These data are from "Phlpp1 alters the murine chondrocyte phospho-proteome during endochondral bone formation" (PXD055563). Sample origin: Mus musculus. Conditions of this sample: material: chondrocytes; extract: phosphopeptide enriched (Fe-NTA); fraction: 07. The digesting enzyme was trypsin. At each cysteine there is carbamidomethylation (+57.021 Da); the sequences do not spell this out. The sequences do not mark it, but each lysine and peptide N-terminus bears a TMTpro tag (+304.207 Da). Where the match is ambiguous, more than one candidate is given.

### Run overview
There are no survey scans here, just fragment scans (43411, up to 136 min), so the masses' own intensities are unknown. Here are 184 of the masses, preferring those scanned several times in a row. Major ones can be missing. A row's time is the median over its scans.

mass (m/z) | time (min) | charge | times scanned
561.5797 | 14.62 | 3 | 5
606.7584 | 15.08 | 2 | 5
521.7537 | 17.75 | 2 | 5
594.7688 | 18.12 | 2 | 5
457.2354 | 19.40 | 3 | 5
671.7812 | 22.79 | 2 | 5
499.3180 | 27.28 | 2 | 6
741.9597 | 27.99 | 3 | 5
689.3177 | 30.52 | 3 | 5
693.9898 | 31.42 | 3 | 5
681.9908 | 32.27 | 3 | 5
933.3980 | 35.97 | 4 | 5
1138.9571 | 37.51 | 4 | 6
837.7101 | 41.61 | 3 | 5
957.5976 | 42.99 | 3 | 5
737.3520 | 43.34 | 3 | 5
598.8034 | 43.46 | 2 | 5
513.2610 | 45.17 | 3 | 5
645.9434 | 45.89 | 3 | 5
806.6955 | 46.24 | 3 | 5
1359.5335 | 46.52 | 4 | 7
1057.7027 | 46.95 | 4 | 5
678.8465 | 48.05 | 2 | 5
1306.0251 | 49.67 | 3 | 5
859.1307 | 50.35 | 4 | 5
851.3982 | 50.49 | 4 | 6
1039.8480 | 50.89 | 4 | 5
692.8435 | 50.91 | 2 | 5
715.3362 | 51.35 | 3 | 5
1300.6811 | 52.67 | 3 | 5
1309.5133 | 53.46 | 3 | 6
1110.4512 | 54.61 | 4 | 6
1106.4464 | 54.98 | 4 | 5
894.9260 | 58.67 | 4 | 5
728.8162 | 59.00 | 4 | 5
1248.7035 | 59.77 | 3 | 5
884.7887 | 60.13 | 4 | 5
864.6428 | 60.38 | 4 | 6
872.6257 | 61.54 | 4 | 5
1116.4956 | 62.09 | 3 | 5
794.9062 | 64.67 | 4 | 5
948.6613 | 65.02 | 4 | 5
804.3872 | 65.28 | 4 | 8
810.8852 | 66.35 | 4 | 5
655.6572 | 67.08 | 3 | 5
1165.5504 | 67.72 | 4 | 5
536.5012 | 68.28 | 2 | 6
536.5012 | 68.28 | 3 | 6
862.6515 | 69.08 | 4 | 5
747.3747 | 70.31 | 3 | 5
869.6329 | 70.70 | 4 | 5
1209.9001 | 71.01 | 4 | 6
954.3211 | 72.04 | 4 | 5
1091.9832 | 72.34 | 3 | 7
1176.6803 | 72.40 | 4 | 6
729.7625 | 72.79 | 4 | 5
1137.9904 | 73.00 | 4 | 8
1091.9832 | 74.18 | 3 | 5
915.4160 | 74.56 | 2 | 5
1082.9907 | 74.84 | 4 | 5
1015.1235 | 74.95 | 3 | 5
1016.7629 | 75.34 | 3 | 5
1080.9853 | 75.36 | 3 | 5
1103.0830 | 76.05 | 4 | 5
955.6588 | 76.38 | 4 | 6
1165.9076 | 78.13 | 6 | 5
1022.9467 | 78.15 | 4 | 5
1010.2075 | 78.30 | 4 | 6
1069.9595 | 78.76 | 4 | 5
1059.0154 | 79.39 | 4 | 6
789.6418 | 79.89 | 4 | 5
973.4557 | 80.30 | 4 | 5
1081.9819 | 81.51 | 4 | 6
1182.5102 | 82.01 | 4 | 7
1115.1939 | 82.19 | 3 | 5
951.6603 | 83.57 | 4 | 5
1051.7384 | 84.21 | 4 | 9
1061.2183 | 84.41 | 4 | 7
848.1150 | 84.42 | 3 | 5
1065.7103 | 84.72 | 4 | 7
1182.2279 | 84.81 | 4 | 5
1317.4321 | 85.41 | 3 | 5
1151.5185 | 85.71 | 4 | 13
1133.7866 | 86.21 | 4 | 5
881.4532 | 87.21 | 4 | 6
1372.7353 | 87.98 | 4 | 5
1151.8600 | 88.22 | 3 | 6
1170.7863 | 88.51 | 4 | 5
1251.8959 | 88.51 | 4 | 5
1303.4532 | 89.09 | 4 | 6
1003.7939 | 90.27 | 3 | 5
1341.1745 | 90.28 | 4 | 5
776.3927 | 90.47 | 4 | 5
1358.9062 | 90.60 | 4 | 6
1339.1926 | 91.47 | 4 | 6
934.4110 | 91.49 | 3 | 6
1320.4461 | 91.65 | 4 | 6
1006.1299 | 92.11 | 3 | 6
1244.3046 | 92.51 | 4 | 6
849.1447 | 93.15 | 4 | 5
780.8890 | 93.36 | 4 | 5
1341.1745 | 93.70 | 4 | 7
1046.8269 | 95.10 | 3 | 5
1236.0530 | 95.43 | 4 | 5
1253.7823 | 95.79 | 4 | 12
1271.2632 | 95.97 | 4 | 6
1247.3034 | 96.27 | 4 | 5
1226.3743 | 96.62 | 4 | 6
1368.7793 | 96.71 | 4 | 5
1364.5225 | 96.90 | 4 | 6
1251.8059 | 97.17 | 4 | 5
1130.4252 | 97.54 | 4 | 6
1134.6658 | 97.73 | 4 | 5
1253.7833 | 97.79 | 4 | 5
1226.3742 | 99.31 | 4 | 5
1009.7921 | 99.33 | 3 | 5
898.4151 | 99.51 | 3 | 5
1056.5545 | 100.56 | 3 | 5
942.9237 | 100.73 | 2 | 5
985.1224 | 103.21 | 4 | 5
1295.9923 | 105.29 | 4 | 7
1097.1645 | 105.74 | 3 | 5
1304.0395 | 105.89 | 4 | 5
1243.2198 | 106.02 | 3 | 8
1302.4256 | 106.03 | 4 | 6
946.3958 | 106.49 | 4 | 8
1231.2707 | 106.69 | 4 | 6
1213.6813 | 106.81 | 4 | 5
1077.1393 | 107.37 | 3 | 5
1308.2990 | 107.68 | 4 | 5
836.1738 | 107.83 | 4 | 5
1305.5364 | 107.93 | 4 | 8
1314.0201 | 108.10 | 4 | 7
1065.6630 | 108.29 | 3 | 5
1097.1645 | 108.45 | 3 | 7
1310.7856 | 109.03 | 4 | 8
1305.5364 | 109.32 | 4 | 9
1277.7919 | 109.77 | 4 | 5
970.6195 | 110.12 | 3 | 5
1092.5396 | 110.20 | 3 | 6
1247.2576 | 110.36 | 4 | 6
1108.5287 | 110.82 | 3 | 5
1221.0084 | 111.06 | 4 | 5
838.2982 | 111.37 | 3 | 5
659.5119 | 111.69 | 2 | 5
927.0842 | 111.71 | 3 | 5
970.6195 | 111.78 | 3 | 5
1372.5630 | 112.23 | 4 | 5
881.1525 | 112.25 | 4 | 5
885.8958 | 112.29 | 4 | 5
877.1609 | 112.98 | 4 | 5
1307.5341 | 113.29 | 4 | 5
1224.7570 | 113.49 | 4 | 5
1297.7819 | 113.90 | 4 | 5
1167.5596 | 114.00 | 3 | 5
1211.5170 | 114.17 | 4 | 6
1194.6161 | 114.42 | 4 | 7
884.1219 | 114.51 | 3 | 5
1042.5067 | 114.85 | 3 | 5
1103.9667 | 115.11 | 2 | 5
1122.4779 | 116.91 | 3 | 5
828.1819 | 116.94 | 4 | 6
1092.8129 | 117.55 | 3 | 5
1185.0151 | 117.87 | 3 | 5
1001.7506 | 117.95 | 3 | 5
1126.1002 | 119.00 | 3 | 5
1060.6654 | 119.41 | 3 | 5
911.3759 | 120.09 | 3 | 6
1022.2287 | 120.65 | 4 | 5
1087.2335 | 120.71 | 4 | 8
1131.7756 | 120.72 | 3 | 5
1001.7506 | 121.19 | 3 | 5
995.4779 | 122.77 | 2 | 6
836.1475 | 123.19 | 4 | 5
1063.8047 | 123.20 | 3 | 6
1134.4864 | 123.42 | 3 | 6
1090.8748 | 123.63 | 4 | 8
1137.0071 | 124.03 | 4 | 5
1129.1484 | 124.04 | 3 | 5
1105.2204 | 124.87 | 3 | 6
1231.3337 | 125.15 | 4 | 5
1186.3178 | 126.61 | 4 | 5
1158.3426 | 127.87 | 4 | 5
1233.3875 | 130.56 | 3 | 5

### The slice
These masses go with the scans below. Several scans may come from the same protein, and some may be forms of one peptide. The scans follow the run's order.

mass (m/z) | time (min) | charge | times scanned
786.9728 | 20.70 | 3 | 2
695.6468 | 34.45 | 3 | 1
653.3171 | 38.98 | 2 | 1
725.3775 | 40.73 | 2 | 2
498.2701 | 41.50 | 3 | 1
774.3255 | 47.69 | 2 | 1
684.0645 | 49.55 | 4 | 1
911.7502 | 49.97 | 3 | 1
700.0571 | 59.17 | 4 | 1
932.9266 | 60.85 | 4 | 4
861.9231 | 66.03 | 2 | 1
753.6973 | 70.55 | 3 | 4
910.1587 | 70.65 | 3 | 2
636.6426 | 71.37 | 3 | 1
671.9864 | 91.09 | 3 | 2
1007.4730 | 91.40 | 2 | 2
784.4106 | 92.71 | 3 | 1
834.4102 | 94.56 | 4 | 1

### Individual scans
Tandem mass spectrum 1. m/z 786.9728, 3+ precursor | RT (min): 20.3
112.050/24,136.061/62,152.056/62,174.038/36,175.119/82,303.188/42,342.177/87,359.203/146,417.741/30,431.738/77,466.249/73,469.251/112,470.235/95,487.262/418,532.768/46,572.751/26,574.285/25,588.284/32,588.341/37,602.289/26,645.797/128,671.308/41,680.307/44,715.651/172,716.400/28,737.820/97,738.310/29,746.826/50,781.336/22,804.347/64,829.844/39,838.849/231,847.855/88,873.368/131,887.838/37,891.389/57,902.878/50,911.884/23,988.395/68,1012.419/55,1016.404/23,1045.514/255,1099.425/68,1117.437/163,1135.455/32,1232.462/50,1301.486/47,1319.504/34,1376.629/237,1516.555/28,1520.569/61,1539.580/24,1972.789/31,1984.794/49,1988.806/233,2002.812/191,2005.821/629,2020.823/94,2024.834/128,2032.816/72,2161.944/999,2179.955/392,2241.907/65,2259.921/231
Call: SGRQES(+79.97)DEDSDS(+79.97)DQPSR (confidence 0.70) / SGRQES(+79.97)DEDS(+79.97)DSDQPSR (confidence 0.25)
Same sequence; the site is what is uncertain.
Source protein: RNA polymerase-associated protein CTR9 homolog (Ctr9, Q62018)
Fragment matches, taking the likeliest candidate:
175.119: y1
303.188: b3++
342.177: y3-NH3
359.203: y3
431.738: b5++
466.249: b6-H3PO4++
469.251: y4-H2O
470.235: y4-NH3
487.262: y4
572.751: b7++
588.284: b8-H3PO4++
588.341: b3-NH3
602.289: y5
645.797: b9-H3PO4++
671.308: y6-H3PO4
716.400: b4-NH3
746.826: b11-H3PO4++
873.368: y8-H3PO4
887.838: b13-H3PO4++
988.395: y9-H3PO4
1117.437: y10-H3PO4
1232.462: y11-H3PO4

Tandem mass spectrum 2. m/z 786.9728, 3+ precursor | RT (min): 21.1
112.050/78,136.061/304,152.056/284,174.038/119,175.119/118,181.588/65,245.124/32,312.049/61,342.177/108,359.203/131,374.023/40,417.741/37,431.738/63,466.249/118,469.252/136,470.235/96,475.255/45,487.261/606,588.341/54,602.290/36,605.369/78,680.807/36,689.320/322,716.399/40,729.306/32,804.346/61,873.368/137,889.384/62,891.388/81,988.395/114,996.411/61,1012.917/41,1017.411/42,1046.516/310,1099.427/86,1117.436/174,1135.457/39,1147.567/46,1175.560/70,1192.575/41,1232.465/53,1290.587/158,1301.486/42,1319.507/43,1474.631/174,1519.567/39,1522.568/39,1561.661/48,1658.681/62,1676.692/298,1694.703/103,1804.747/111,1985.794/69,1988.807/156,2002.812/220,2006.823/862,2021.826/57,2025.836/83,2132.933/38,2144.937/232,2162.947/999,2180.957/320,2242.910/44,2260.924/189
Call: SGRQES(+79.97)DEDS(+79.97)DSDQPSR (confidence 0.99)
Source protein: RNA polymerase-associated protein CTR9 homolog (Ctr9, Q62018)
Fragment matches:
175.119: y1
245.124: y2-NH3
342.177: y3-NH3
359.203: y3
431.738: b5++
466.249: b6-H3PO4++
469.252: y4-H2O
470.235: y4-NH3
487.261: y4
588.341: b3-NH3
602.290: y5
605.369: b3
689.320: y6
716.399: b4-NH3
804.346: y7
873.368: y8-H3PO4
988.395: y9-H3PO4
1046.516: b7-H3PO4
1117.436: y10-H3PO4
1175.560: b8-H3PO4
1232.465: y11-H3PO4
1290.587: b9-H3PO4

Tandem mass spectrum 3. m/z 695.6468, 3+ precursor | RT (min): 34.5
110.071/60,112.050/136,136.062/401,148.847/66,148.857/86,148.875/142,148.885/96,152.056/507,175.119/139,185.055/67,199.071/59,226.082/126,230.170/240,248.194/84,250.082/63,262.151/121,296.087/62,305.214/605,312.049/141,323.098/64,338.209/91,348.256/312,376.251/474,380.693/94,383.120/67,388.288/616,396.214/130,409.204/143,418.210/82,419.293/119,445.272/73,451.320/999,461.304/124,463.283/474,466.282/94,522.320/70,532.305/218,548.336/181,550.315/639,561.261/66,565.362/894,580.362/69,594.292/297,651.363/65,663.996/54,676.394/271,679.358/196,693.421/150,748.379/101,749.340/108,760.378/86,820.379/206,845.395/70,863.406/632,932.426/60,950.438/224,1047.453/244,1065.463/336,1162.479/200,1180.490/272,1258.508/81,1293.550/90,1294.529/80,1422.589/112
Call: ASSES(+79.97)DSDDNQNK (confidence 0.90) / ASSESDS(+79.97)DDNQNK (confidence 0.10)
Same sequence; the site is what is uncertain.
Source protein: RNA polymerase-associated protein CTR9 homolog (Ctr9, Q62018)
Fragment matches, taking the likeliest candidate:
305.214: whole tag
348.256: a1
376.251: b1
445.272: b2-H2O
451.320: y1
463.283: b2
522.320: a3
532.305: b3-H2O
548.336: y2-NH3
550.315: b3
565.362: y2
651.363: a4
676.394: y3-NH3
679.358: b4
693.421: y3
748.379: b5-H3PO4
863.406: b6-H3PO4
950.438: b7-H3PO4
1065.463: b8-H3PO4
1180.490: b9-H3PO4
1294.529: b10-H3PO4
1422.589: b11-H3PO4

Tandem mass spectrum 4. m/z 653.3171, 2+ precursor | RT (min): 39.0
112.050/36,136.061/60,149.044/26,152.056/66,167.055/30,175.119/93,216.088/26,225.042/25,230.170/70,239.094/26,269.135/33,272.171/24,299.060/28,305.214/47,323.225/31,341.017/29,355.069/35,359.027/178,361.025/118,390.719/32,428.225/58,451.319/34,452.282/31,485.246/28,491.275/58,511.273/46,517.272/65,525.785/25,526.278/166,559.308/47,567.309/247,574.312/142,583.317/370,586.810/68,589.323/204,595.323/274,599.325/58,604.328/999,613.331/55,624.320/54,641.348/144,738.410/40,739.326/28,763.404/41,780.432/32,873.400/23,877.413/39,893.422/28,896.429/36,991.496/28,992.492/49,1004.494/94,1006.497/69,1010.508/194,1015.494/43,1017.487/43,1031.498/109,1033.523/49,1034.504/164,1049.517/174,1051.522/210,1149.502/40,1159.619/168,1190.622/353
Call: FDGRPSS(+79.97)R (confidence 0.65) / FDGRPS(+79.97)SR (confidence 0.30)
Same sequence; the site is what is uncertain.
Source protein: Kin of IRRE-like protein 1 (Kirrel1, Q80W68)
Fragment matches, taking the likeliest candidate:
175.119: y1
305.214: whole tag
390.719: b4++
428.225: y4-H3PO4
452.282: b1
517.272: b7-H3PO4++
567.309: b2
604.328: prec-H3PO4++
641.348: y6-H3PO4
739.326: y6
763.404: b4-NH3
780.432: b4

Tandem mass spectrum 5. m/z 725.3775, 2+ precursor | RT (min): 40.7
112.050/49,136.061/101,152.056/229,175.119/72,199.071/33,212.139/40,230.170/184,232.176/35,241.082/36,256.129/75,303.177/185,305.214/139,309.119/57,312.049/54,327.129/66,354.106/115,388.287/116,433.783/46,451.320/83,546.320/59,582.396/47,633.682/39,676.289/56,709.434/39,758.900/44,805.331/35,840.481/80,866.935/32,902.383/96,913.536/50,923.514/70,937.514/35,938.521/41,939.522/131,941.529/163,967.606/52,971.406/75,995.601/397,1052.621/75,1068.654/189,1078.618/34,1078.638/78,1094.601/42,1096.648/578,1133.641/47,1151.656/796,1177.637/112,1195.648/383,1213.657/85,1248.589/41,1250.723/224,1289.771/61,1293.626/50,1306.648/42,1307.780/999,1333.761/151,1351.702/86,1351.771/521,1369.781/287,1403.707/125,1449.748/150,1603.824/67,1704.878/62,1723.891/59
Call: KEETPGT(+79.97) (confidence 0.90)
Source protein: Translocation protein SEC62 (Sec62, Q8BU14) (or a close relative)
Fragment matches:
256.129: y3-H3PO4
305.214: whole tag
354.106: y3
967.606: a3
995.601: b3
1068.654: a4
1078.638: b4-H2O
1096.648: b4
1250.723: b6
1449.748: prec

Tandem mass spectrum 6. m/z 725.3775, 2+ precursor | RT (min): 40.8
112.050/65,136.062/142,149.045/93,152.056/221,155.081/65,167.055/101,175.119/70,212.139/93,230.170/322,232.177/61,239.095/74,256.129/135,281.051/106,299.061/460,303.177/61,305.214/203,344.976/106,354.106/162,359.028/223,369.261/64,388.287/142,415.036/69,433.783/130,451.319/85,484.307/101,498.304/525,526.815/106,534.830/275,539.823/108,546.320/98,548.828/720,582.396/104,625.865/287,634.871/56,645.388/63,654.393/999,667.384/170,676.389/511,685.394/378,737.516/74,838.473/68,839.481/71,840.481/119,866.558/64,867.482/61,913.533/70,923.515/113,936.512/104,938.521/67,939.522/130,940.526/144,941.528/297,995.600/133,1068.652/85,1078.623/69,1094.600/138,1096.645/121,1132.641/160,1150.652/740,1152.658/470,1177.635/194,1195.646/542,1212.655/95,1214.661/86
Same precursor as scan 5 and at about the same time. Recurring here: that scan's b3, b4 and y3.
Call: KEETPGT(+79.97) (confidence 0.98)
Source protein: Translocation protein SEC62 (Sec62, Q8BU14) (or a close relative)
Fragment matches:
256.129: y3-H3PO4
305.214: whole tag
354.106: y3
539.823: b4-H2O++
548.828: b4++
625.865: b6++
676.389: prec-H3PO4++
737.516: b1
866.558: b2
995.600: b3
1068.652: a4
1096.645: b4

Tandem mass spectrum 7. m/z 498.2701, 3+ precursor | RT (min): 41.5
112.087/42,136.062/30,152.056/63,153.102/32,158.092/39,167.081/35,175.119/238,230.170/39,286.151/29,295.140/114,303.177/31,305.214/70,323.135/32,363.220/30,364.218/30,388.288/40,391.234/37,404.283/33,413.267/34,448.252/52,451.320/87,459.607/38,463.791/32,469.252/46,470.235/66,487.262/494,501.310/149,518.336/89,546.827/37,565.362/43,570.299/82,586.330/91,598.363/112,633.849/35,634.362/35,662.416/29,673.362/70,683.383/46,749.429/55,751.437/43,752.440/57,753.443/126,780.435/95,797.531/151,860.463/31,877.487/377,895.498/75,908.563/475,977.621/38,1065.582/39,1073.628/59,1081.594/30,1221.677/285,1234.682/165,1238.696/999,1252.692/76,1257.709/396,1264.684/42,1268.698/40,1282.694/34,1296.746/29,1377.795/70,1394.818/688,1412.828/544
Call: GRPPLT(+79.97)PSQR (confidence 0.99)
Source protein: Histone-lysine N-methyltransferase 2B (Kmt2b, O08550)
Fragment matches:
112.087: imm R-NH3
158.092: y1-NH3
175.119: y1
286.151: y2-NH3
303.177: y2
305.214: whole tag
413.267: b5++
469.252: y4-H2O
470.235: y4-NH3
487.262: y4
501.310: b2-NH3
518.336: b2
546.827: b8-H3PO4++
570.299: y5-H3PO4
598.363: b3-NH3
683.383: y6-H3PO4
780.435: y7-H3PO4
877.487: y8-H3PO4
908.563: b6-H3PO4

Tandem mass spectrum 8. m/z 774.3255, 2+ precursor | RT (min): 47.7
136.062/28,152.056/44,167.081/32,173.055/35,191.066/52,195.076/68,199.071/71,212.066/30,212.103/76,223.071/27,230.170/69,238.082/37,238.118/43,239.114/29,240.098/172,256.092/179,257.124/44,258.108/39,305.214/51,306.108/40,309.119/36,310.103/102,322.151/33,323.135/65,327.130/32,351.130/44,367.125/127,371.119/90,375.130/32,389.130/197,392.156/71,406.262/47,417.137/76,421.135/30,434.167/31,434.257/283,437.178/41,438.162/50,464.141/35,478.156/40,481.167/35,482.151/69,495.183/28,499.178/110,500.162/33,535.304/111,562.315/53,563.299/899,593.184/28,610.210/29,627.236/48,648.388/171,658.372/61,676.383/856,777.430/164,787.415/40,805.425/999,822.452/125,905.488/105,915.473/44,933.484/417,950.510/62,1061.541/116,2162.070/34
Call: EELEQQT(+79.97)DGD (confidence 0.99)
Source protein: Translocation protein SEC62 (Sec62, Q8BU14)
Fragment matches:
173.055: y2-H2O
191.066: y2
240.098: int. EQ-H2O
257.124: int. QQ
258.108: int. EQ
305.214: whole tag
389.130: y4-H3PO4
406.262: a1
434.257: b1
535.304: a2
563.299: b2
648.388: a3
658.372: b3-H2O
676.383: b3
777.430: a4
787.415: b4-H2O
805.425: b4
905.488: a5
915.473: b5-H2O
933.484: b5
1061.541: b6

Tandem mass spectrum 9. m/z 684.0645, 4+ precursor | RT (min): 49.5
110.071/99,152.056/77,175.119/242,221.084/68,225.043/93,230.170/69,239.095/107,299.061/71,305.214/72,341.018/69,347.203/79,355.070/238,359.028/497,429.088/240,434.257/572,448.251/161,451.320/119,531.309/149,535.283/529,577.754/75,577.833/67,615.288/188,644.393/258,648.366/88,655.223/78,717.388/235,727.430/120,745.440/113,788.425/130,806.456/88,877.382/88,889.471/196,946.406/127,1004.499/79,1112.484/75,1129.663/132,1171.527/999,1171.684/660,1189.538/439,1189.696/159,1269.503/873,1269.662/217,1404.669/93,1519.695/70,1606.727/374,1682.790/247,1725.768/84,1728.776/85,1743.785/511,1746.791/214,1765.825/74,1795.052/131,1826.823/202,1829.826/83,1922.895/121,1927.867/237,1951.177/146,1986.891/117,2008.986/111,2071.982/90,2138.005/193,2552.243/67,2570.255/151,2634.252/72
Call: EPLTM(+15.99)HSDREDDTAS(+79.97)ISTATR (confidence 0.99)
Source protein: Kin of IRRE-like protein 1 (Kirrel1, Q80W68)
Fragment matches:
110.071: imm H
175.119: y1
305.214: whole tag
347.203: y3
434.257: b1
448.251: y4
531.309: b2
535.283: y5
644.393: b3
648.366: y6
717.388: y7-H3PO4
727.430: b4-H2O
745.440: b4
788.425: y8-H3PO4
889.471: y9-H3PO4
1004.499: y10-H3PO4
1404.669: y13-H3PO4
1519.695: y14-H3PO4
1606.727: y15-H3PO4
1682.790: b12-CH4SO
1728.776: b12-H2O
1743.785: y16-H3PO4
1746.791: b12
1829.826: b13-H2O

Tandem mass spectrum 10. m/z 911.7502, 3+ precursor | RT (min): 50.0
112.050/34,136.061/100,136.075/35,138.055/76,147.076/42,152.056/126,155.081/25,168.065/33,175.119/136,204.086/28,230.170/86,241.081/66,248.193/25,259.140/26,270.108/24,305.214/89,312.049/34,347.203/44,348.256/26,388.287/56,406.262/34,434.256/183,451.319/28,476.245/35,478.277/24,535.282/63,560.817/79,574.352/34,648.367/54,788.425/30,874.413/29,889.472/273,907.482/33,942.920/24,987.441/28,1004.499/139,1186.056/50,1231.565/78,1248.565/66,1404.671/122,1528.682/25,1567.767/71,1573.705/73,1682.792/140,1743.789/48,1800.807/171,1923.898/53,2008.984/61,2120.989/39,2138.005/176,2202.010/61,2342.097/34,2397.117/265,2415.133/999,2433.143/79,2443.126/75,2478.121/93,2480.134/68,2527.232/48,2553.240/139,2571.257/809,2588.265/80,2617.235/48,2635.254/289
Same neutral mass as scan 9, in a different charge state and at about the same time. The peaks in common include that scan's b1, y1, y3, y5 and y6.
Call: EPLTM(+15.99)HSDREDDTAS(+79.97)ISTATR (confidence 0.90) / EPLTM(+15.99)HSDREDDT(+79.97)ASISTATR (confidence 0.10)
Same sequence; the site is what is uncertain.
Source protein: Kin of IRRE-like protein 1 (Kirrel1, Q80W68)
Fragment matches, taking the likeliest candidate:
175.119: y1
259.140: y2-NH3
305.214: whole tag
347.203: y3
406.262: a1
434.256: b1
535.282: y5
648.367: y6
788.425: y8-H3PO4
889.472: y9-H3PO4
987.441: y9
1004.499: y10-H3PO4
1248.565: y12-H3PO4
1404.671: y13-H3PO4
1567.767: b11-CH4SO
1682.792: b12-CH4SO
1743.789: y16-H3PO4
2202.010: y20-H3PO4

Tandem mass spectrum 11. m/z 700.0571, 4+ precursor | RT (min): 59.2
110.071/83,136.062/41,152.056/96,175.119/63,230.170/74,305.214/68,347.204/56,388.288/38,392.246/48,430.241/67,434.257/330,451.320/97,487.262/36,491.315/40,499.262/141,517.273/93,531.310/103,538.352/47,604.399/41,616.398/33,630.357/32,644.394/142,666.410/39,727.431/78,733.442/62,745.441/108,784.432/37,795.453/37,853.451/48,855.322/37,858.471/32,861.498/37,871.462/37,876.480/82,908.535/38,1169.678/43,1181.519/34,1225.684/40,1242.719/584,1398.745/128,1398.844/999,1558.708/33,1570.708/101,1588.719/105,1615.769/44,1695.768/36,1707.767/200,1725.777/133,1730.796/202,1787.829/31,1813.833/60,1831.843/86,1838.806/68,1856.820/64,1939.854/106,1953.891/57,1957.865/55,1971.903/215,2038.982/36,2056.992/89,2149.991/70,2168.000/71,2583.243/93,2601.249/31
Relative to scan 9, the neutral mass is about 63.97 Da heavier. The peaks in common include scan 9's b1, b2, b3, b4, y1 and y3.
Call: EPLTMHSDREDDTAS(+79.97)IST(+79.97)ATR (confidence 0.70) / EPLTMHSDREDDTAS(+79.97)IS(+79.97)TATR (confidence 0.15) / EPLTMHSDREDDT(+79.97)ASIST(+79.97)ATR (confidence 0.10)
Same sequence; the site is what is uncertain.
Source protein: Kin of IRRE-like protein 1 (Kirrel1, Q80W68)
Fragment matches, taking the likeliest candidate:
110.071: imm H
175.119: y1
305.214: whole tag
347.204: y3
430.241: y4-H3PO4
434.257: b1
517.273: y5-H3PO4
531.310: b2
616.398: a3
630.357: y6-H3PO4
644.394: b3
727.431: b4-H2O
745.441: b4
858.471: b5-H2O
876.480: b5
1615.769: b11
1730.796: b12
1813.833: b13-H2O
1831.843: b13
1971.903: b15-H3PO4
Probably mixed in: SVLEQSK (2+), giving y1 451.320, b2 491.315, y2 538.352, b3 604.399, y3 666.410, b4 733.442, y4 795.453, b5 861.498, y5 908.535

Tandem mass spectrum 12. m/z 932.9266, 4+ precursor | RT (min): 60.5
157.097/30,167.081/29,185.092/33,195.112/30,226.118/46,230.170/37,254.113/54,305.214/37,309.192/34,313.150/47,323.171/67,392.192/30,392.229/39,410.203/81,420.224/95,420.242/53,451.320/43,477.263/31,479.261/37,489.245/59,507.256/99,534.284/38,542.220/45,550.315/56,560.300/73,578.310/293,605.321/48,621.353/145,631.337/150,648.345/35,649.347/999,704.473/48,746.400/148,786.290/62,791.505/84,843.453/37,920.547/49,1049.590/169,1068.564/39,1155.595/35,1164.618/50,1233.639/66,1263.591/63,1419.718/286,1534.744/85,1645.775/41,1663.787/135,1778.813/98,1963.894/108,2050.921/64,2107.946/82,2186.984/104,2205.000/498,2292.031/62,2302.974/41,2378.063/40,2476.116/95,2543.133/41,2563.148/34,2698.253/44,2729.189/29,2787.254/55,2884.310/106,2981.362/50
Call: DGTAPPPQSPSSPGSGQDEDWS(+79.97)DEESPRK (confidence 0.99)
Source protein: Protein kinase C and casein kinase II substrate protein 3 (Pacsin3, Q99JB8)
Fragment matches:
157.097: int. SP-CO
167.081: int. SP-H2O
185.092: int. SP
195.112: int. PP
226.118: int. PQ
305.214: whole tag
313.150: int. PQS
323.171: int. PPQ
410.203: int. PPQS
420.224: int. PPPQ
420.242: b1
451.320: y1
477.263: b2
507.256: int. PPPQS
542.220: int. PGSGQD
550.315: a3
560.300: b3-H2O
578.310: b3
621.353: a4
631.337: b4-H2O
649.347: b4
704.473: y3
746.400: b5
791.505: y4
843.453: b6
920.547: y5
1049.590: y6
1068.564: b8
1155.595: b9
1164.618: y7
1233.639: y8-H3PO4
1419.718: y9-H3PO4
1534.744: y10-H3PO4
1663.787: y11-H3PO4
1778.813: y12-H3PO4
1963.894: y14-H3PO4
2050.921: y15-H3PO4
2107.946: y16-H3PO4
2205.000: y17-H3PO4
2292.031: y18-H3PO4
2302.974: y17
2476.116: y20-H3PO4
2563.148: y21-H3PO4

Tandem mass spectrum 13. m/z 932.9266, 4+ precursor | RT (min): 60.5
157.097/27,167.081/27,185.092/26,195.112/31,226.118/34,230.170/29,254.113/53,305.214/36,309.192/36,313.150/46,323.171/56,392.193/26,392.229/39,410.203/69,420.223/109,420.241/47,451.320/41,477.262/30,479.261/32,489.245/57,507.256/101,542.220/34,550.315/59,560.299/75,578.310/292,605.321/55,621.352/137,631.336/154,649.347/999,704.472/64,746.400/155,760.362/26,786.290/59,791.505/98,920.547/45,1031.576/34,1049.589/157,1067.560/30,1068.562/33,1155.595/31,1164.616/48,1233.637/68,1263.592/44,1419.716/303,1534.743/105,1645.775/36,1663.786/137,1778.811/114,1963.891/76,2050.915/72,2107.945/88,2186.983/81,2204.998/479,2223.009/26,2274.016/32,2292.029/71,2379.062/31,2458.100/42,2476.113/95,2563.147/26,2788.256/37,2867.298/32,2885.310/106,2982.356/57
The same precursor as scan 12 and at about the same time. Shared peaks include that scan's b8, b9, y1, y3, y4, y5, y6 and y7.
Call: DGTAPPPQSPSSPGSGQDEDWS(+79.97)DEESPRK (confidence 0.99)
Source protein: Protein kinase C and casein kinase II substrate protein 3 (Pacsin3, Q99JB8)
Fragment matches:
157.097: int. SP-CO
167.081: int. SP-H2O
185.092: int. SP
195.112: int. PP
226.118: int. PQ
305.214: whole tag
313.150: int. PQS
323.171: int. PPQ
410.203: int. PPQS
420.223: int. PPPQ
420.241: b1
451.320: y1
477.262: b2
507.256: int. PPPQS
542.220: int. PGSGQD
550.315: a3
560.299: b3-H2O
578.310: b3
621.352: a4
631.336: b4-H2O
649.347: b4
704.472: y3
746.400: b5
791.505: y4
920.547: y5
1031.576: y6-H2O
1049.589: y6
1068.562: b8
1155.595: b9
1164.616: y7
1233.637: y8-H3PO4
1419.716: y9-H3PO4
1534.743: y10-H3PO4
1663.786: y11-H3PO4
1778.811: y12-H3PO4
1963.891: y14-H3PO4
2050.915: y15-H3PO4
2107.945: y16-H3PO4
2204.998: y17-H3PO4
2292.029: y18-H3PO4
2379.062: y19-H3PO4
2476.113: y20-H3PO4
2563.147: y21-H3PO4
2788.256: y23-H3PO4
2885.310: y24-H3PO4
2982.356: y25-H3PO4

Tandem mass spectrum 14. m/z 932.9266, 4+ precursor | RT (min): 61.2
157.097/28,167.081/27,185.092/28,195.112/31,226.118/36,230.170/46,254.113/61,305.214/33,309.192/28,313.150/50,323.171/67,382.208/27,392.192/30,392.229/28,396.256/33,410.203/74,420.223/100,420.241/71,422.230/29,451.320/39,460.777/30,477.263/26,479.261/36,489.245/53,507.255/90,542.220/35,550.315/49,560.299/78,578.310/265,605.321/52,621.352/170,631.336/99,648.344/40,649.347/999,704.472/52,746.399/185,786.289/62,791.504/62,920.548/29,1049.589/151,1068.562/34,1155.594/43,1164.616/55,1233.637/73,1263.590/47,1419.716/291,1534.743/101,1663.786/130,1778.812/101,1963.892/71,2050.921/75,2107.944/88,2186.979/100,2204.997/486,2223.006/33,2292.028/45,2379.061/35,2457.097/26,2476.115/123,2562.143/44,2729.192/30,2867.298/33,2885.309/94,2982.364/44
Same precursor as scan 12. Recurring here: scan 12's b8, b9, y1, y3, y4, y5, y6 and y7.
Call: DGTAPPPQSPSSPGSGQDEDWS(+79.97)DEESPRK (confidence 0.99)
Source protein: Protein kinase C and casein kinase II substrate protein 3 (Pacsin3, Q99JB8)
Fragment matches:
157.097: int. SP-CO
167.081: int. SP-H2O
185.092: int. SP
195.112: int. PP
226.118: int. PQ
305.214: whole tag
313.150: int. PQS
323.171: int. PPQ
396.256: y4++
410.203: int. PPQS
420.223: int. PPPQ
420.241: b1
451.320: y1
460.777: y5++
477.263: b2
507.255: int. PPPQS
542.220: int. PGSGQD
550.315: a3
560.299: b3-H2O
578.310: b3
621.352: a4
631.336: b4-H2O
649.347: b4
704.472: y3
746.399: b5
791.504: y4
920.548: y5
1049.589: y6
1068.562: b8
1155.594: b9
1164.616: y7
1233.637: y8-H3PO4
1419.716: y9-H3PO4
1534.743: y10-H3PO4
1663.786: y11-H3PO4
1778.812: y12-H3PO4
1963.892: y14-H3PO4
2050.921: y15-H3PO4
2107.944: y16-H3PO4
2204.997: y17-H3PO4
2292.028: y18-H3PO4
2379.061: y19-H3PO4
2476.115: y20-H3PO4
2885.309: y24-H3PO4
2982.364: y25-H3PO4

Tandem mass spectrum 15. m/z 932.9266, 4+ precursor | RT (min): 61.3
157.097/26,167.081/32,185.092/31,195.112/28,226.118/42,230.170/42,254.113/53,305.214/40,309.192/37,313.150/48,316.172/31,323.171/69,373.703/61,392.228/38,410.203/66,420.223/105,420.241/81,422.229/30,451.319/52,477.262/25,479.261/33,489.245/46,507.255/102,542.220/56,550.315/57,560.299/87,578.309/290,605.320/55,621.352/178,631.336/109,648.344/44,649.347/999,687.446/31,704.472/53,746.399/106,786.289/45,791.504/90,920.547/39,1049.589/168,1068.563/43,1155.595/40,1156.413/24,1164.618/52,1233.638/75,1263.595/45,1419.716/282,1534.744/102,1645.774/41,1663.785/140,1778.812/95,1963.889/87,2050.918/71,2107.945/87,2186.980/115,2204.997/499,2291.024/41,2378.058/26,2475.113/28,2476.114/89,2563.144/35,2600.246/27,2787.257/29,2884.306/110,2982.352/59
Same precursor as scan 12. Shared peaks include that scan's b8, b9, y1, y3, y4, y5, y6 and y7.
Call: DGTAPPPQSPSSPGSGQDEDWS(+79.97)DEESPRK (confidence 0.99)
Source protein: Protein kinase C and casein kinase II substrate protein 3 (Pacsin3, Q99JB8)
Fragment matches:
157.097: int. SP-CO
167.081: int. SP-H2O
185.092: int. SP
195.112: int. PP
226.118: int. PQ
305.214: whole tag
313.150: int. PQS
323.171: int. PPQ
410.203: int. PPQS
420.223: int. PPPQ
420.241: b1
451.319: y1
477.262: b2
507.255: int. PPPQS
542.220: int. PGSGQD
550.315: a3
560.299: b3-H2O
578.309: b3
621.352: a4
631.336: b4-H2O
649.347: b4
687.446: y3-NH3
704.472: y3
746.399: b5
791.504: y4
920.547: y5
1049.589: y6
1068.563: b8
1155.595: b9
1164.618: y7
1233.638: y8-H3PO4
1419.716: y9-H3PO4
1534.744: y10-H3PO4
1663.785: y11-H3PO4
1778.812: y12-H3PO4
1963.889: y14-H3PO4
2050.918: y15-H3PO4
2107.945: y16-H3PO4
2204.997: y17-H3PO4
2476.114: y20-H3PO4
2563.144: y21-H3PO4
2982.352: y25-H3PO4

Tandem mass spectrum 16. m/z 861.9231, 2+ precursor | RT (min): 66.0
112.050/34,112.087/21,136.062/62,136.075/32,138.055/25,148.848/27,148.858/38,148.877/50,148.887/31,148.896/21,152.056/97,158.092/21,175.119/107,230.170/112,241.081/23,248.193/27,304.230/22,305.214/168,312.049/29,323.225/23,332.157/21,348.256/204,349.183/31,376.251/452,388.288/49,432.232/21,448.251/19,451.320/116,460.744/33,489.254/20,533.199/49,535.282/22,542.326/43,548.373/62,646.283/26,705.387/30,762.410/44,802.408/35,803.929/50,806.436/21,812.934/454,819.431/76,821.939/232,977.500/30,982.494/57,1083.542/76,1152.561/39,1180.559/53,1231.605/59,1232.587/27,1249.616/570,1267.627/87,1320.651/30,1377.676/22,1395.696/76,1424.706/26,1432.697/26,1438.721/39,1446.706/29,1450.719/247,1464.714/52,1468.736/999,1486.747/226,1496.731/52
Call: APS(+79.97)TYGGGLSVSSR (confidence 0.99)
Source protein: Keratin, type I cytoskeletal 16 (KRT16, P08779, Homo sapiens) (or a close relative), a common contaminant
Fragment matches:
112.087: imm R-NH3
136.075: imm Y
158.092: y1-NH3
175.119: y1
305.214: whole tag
332.157: y3-NH3
348.256: a1
349.183: y3
376.251: b1
448.251: y4
535.282: y5
542.326: b3-H3PO4
705.387: y7
762.410: y8
802.408: y9-NH3
806.436: b5-H3PO4
812.934: prec-H3PO4++
819.431: y9
977.500: b8-H3PO4
982.494: y10
1083.542: y11
1152.561: y12-H3PO4
1249.616: y13-H3PO4

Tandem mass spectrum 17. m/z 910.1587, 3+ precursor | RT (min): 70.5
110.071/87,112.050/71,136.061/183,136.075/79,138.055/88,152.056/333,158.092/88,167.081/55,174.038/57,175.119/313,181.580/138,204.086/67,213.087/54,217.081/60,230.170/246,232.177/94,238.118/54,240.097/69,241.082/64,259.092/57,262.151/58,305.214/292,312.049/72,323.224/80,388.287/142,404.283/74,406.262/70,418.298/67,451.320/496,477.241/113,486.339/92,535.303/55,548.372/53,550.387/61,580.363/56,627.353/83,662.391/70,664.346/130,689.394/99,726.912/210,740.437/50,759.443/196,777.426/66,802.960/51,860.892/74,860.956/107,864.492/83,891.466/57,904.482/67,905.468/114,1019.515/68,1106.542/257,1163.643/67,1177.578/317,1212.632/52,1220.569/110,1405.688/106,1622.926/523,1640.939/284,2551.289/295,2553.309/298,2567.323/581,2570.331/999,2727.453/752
Call: TEELNKEVASNSELVQSSR (confidence 0.99)
Source protein: Keratin, type I cytoskeletal 16 (KRT16, P08779, Homo sapiens) (or a close relative), a common contaminant
Fragment matches:
158.092: y1-NH3
175.119: y1
262.151: y2
305.214: whole tag
406.262: b1
477.241: y4
535.303: b2
662.391: b6++
664.346: b3
689.394: y6
726.912: b7++
777.426: b4
802.960: b9-H2O++
891.466: b5
904.482: prec-NH3+++
905.468: y8
1019.515: y9
1106.542: y10
1177.578: y11
1405.688: y13
1622.926: b9

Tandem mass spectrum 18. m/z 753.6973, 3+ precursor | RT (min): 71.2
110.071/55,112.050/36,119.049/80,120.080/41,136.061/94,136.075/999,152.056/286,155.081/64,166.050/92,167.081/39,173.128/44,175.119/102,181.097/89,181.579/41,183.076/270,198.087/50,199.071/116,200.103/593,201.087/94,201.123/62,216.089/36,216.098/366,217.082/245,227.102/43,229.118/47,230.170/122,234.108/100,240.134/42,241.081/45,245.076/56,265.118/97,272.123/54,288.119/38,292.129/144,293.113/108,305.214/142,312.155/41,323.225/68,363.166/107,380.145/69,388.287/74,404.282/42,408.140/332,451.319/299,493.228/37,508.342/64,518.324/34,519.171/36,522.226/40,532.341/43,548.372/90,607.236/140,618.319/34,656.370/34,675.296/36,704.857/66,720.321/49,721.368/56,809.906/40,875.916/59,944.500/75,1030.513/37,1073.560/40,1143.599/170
Call: unassigned

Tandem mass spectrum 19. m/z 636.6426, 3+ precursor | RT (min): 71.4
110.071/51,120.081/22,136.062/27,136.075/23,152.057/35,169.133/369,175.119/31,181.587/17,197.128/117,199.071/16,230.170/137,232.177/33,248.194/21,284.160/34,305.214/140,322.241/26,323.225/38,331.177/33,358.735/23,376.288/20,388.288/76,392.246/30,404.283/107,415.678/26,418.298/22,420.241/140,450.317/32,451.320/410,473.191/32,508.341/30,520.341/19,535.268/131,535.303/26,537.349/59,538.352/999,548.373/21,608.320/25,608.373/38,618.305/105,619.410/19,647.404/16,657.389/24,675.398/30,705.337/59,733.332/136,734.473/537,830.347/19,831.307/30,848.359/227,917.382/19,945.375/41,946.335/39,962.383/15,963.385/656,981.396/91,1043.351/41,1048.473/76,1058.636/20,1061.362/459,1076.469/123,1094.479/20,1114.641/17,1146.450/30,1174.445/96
Call: DDT(+79.97)DDDLPVSK (confidence 0.99)
Source protein: RNA polymerase-associated protein CTR9 homolog (Ctr9, Q62018)
Fragment matches:
169.133: int. PV-CO
197.128: int. PV
284.160: int. PVS
305.214: whole tag
358.735: y4-H2O++
392.246: a1
420.241: b1
451.320: y1
520.341: y2-H2O
535.268: b2
538.352: y2
618.305: b3-H3PO4
619.410: y3-H2O
733.332: b4-H3PO4
734.473: y4
831.307: b4
848.359: b5-H3PO4
946.335: b5
963.385: b6-H3PO4
1043.351: b6-H2O
1061.362: b6
1076.469: b7-H3PO4
1146.450: a7
1174.445: b7

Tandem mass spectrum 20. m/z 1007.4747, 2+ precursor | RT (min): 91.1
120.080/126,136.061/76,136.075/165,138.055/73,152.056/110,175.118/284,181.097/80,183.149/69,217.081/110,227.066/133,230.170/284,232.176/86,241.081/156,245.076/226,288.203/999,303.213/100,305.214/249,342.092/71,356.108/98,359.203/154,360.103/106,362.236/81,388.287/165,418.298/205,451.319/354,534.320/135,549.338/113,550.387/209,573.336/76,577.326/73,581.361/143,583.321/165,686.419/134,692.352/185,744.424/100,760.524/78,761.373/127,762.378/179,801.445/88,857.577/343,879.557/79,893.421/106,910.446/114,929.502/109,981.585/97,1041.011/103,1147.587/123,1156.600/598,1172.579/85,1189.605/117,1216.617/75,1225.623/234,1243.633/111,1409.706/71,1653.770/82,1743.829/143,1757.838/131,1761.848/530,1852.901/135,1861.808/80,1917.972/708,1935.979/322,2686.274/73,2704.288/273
Call: GSQDS(+79.97)PENELGLDLR (confidence 0.99)
Source protein: Villin-like protein (Vill, Q91YD6)
Fragment matches:
175.118: y1
288.203: y2
305.214: whole tag
362.236: b1
573.336: y5
577.326: b3
686.419: y6
692.352: b4
761.373: b5-H3PO4
929.502: y8

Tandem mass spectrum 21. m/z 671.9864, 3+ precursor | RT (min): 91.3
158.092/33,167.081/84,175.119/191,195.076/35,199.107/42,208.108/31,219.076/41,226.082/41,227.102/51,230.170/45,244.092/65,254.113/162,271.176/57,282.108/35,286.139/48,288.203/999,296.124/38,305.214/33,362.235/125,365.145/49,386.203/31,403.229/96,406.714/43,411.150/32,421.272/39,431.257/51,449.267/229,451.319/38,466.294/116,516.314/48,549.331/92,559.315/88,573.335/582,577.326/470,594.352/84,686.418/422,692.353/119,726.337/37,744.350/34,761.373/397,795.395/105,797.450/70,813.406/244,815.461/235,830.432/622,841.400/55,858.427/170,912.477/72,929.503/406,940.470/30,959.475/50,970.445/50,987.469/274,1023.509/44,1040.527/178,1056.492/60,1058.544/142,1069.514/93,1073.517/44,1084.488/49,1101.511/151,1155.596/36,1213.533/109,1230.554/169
The same neutral mass as scan 20, in a different charge state and at about the same time. Recurring here: that scan's b1, b3, b4, y1, y2, y5, y6 and y8.
Call: GSQDS(+79.97)PENELGLDLR (confidence 0.99)
Source protein: Villin-like protein (Vill, Q91YD6)
Fragment matches:
158.092: y1-NH3
175.119: y1
199.107: int. PE-CO
227.102: int. PE
244.092: int. QD
271.176: y2-NH3
286.139: int. GLD
288.203: y2
305.214: whole tag
362.235: b1
386.203: y3-NH3
403.229: y3
421.272: a2
431.257: b2-H2O
449.267: b2
516.314: y4
549.331: a3
559.315: b3-H2O
573.335: y5
577.326: b3
686.418: y6
692.353: b4
761.373: b5-H3PO4
797.450: y7-H2O
815.461: y7
858.427: b6-H3PO4
912.477: y8-NH3
929.503: y8
987.469: b7-H3PO4
1040.527: y9-H2O
1058.544: y9
1101.511: b8-H3PO4
1155.596: y10
1230.554: b9-H3PO4

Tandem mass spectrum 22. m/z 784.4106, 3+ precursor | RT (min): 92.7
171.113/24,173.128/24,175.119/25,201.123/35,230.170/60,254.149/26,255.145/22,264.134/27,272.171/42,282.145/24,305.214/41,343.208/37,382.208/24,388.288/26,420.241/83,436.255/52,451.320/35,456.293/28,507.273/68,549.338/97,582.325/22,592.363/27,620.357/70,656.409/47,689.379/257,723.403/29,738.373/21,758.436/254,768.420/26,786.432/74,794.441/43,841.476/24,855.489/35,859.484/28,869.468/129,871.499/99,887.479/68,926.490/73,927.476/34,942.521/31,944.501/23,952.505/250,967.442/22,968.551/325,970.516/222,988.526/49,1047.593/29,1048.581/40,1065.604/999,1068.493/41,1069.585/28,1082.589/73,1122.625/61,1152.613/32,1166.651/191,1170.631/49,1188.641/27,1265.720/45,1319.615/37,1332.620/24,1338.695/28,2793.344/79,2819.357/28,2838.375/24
Call: DSIS(+79.97)PTTVTPPSQSLLAPR (confidence 0.99)
Source protein: Methylcytosine dioxygenase TET2 (Tet2, Q4JK59)
Fragment matches:
173.128: int. SI-CO
175.119: y1
201.123: int. SI
255.145: y2-NH3
264.134: int. PPS-H2O
272.171: y2
282.145: int. PPS
305.214: whole tag
343.208: y3
420.241: b1
436.255: y8++
456.293: y4
507.273: b2
592.363: a3
620.357: b3
656.409: y6
689.379: b4-H3PO4
786.432: b5-H3PO4
871.499: y8
887.479: b6-H3PO4
967.442: b6-H2O
968.551: y9
988.526: b7-H3PO4
1047.593: y10-H2O
1048.581: y10-NH3
1065.604: y10
1068.493: b7-H2O
1166.651: y11
1188.641: b9-H3PO4
1265.720: y12

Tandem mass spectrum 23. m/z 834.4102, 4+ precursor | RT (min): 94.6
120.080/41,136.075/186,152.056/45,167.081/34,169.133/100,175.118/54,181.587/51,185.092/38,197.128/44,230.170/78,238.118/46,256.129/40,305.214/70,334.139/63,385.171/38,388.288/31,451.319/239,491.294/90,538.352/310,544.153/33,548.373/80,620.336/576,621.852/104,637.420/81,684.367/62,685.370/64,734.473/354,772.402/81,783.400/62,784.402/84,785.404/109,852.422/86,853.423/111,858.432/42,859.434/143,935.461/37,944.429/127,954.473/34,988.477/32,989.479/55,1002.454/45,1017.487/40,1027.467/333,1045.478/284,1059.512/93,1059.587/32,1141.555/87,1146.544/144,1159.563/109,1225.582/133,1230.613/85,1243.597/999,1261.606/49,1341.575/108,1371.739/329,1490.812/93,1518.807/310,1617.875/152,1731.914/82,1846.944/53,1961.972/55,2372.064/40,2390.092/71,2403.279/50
Relative to scan 19, the neutral mass is about 1426.71 Da heavier. Shared peaks include scan 19's y1, y2 and y4. Moved by the same mass: scan 19's b1 to 1846.944 (b11 here), b2 to 1961.972 (b12 here).
Call: KGGEFDEFVNDDT(+79.97)DDDLPVSK (confidence 0.99)
Source protein: RNA polymerase-associated protein CTR9 homolog (Ctr9, Q62018)
Fragment matches:
120.080: imm F
305.214: whole tag
334.139: int. GEF
451.319: y1
538.352: y2
621.852: b6++
637.420: y3
734.473: y4
1371.739: b7
1490.812: a8
1518.807: b8
1617.875: b9
1731.914: b10
1846.944: b11
1961.972: b12
2390.092: b16-H3PO4

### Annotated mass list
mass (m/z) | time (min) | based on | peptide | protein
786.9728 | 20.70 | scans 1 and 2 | SGRQES(+79.97)DEDS(+79.97)DSDQPSR | Ctr9
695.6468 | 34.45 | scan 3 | ASSES(+79.97)DSDDNQNK (site uncertain) | Ctr9
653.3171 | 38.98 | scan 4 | FDGRPSS(+79.97)R (site uncertain) | Kirrel1
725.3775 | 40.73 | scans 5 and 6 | KEETPGT(+79.97) | Sec62 (or a close relative)
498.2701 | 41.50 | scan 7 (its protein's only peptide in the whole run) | GRPPLT(+79.97)PSQR | Kmt2b (rests on one peptide)
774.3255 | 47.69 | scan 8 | EELEQQT(+79.97)DGD | Sec62
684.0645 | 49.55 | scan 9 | EPLTM(+15.99)HSDREDDTAS(+79.97)ISTATR | Kirrel1
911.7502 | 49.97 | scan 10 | EPLTM(+15.99)HSDREDDTAS(+79.97)ISTATR (site uncertain) | Kirrel1
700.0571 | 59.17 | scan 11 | EPLTMHSDREDDTAS(+79.97)IST(+79.97)ATR (site uncertain) | Kirrel1
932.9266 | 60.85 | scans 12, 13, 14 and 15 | DGTAPPPQSPSSPGSGQDEDWS(+79.97)DEESPRK | Pacsin3
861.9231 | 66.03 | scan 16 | APS(+79.97)TYGGGLSVSSR | KRT16 of Homo sapiens (or a close relative), a contaminant
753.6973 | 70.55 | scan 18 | unknown | -
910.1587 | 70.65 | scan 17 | TEELNKEVASNSELVQSSR | KRT16 of Homo sapiens (or a close relative), a contaminant
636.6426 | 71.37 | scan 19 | DDT(+79.97)DDDLPVSK | Ctr9
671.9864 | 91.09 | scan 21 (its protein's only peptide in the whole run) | GSQDS(+79.97)PENELGLDLR | Vill (rests on one peptide)
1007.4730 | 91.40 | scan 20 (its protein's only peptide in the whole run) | GSQDS(+79.97)PENELGLDLR | Vill (rests on one peptide)
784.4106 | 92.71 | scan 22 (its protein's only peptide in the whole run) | DSIS(+79.97)PTTVTPPSQSLLAPR | Tet2 (rests on one peptide)
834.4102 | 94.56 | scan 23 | KGGEFDEFVNDDT(+79.97)DDDLPVSK | Ctr9

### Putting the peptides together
- Scans 1, 2, 3, 19 and 23: 4 peptides of RNA polymerase-associated protein CTR9 homolog (Ctr9, Q62018). These scans cover residues 913-933, 1051-1063 and 1074-1090 of its 1173 residues.
- Scans 4, 9, 10 and 11: 2 peptides of Kin of IRRE-like protein 1 (Kirrel1, Q80W68). These scans cover residues 578-598 and 665-672 of its 789 residues.
- Scans 5, 6 and 8: 2 peptides of Translocation protein SEC62 (Sec62, Q8BU14). These scans cover residues 152-158 and 369-378 of its 398 residues. 1 of the peptides could also come from a close relative.
- Scans 16 and 17: 2 peptides of Keratin, type I cytoskeletal 16 (KRT16, P08779, Homo sapiens), a common contaminant. These scans cover residues 42-55 and 312-330 of its 473 residues.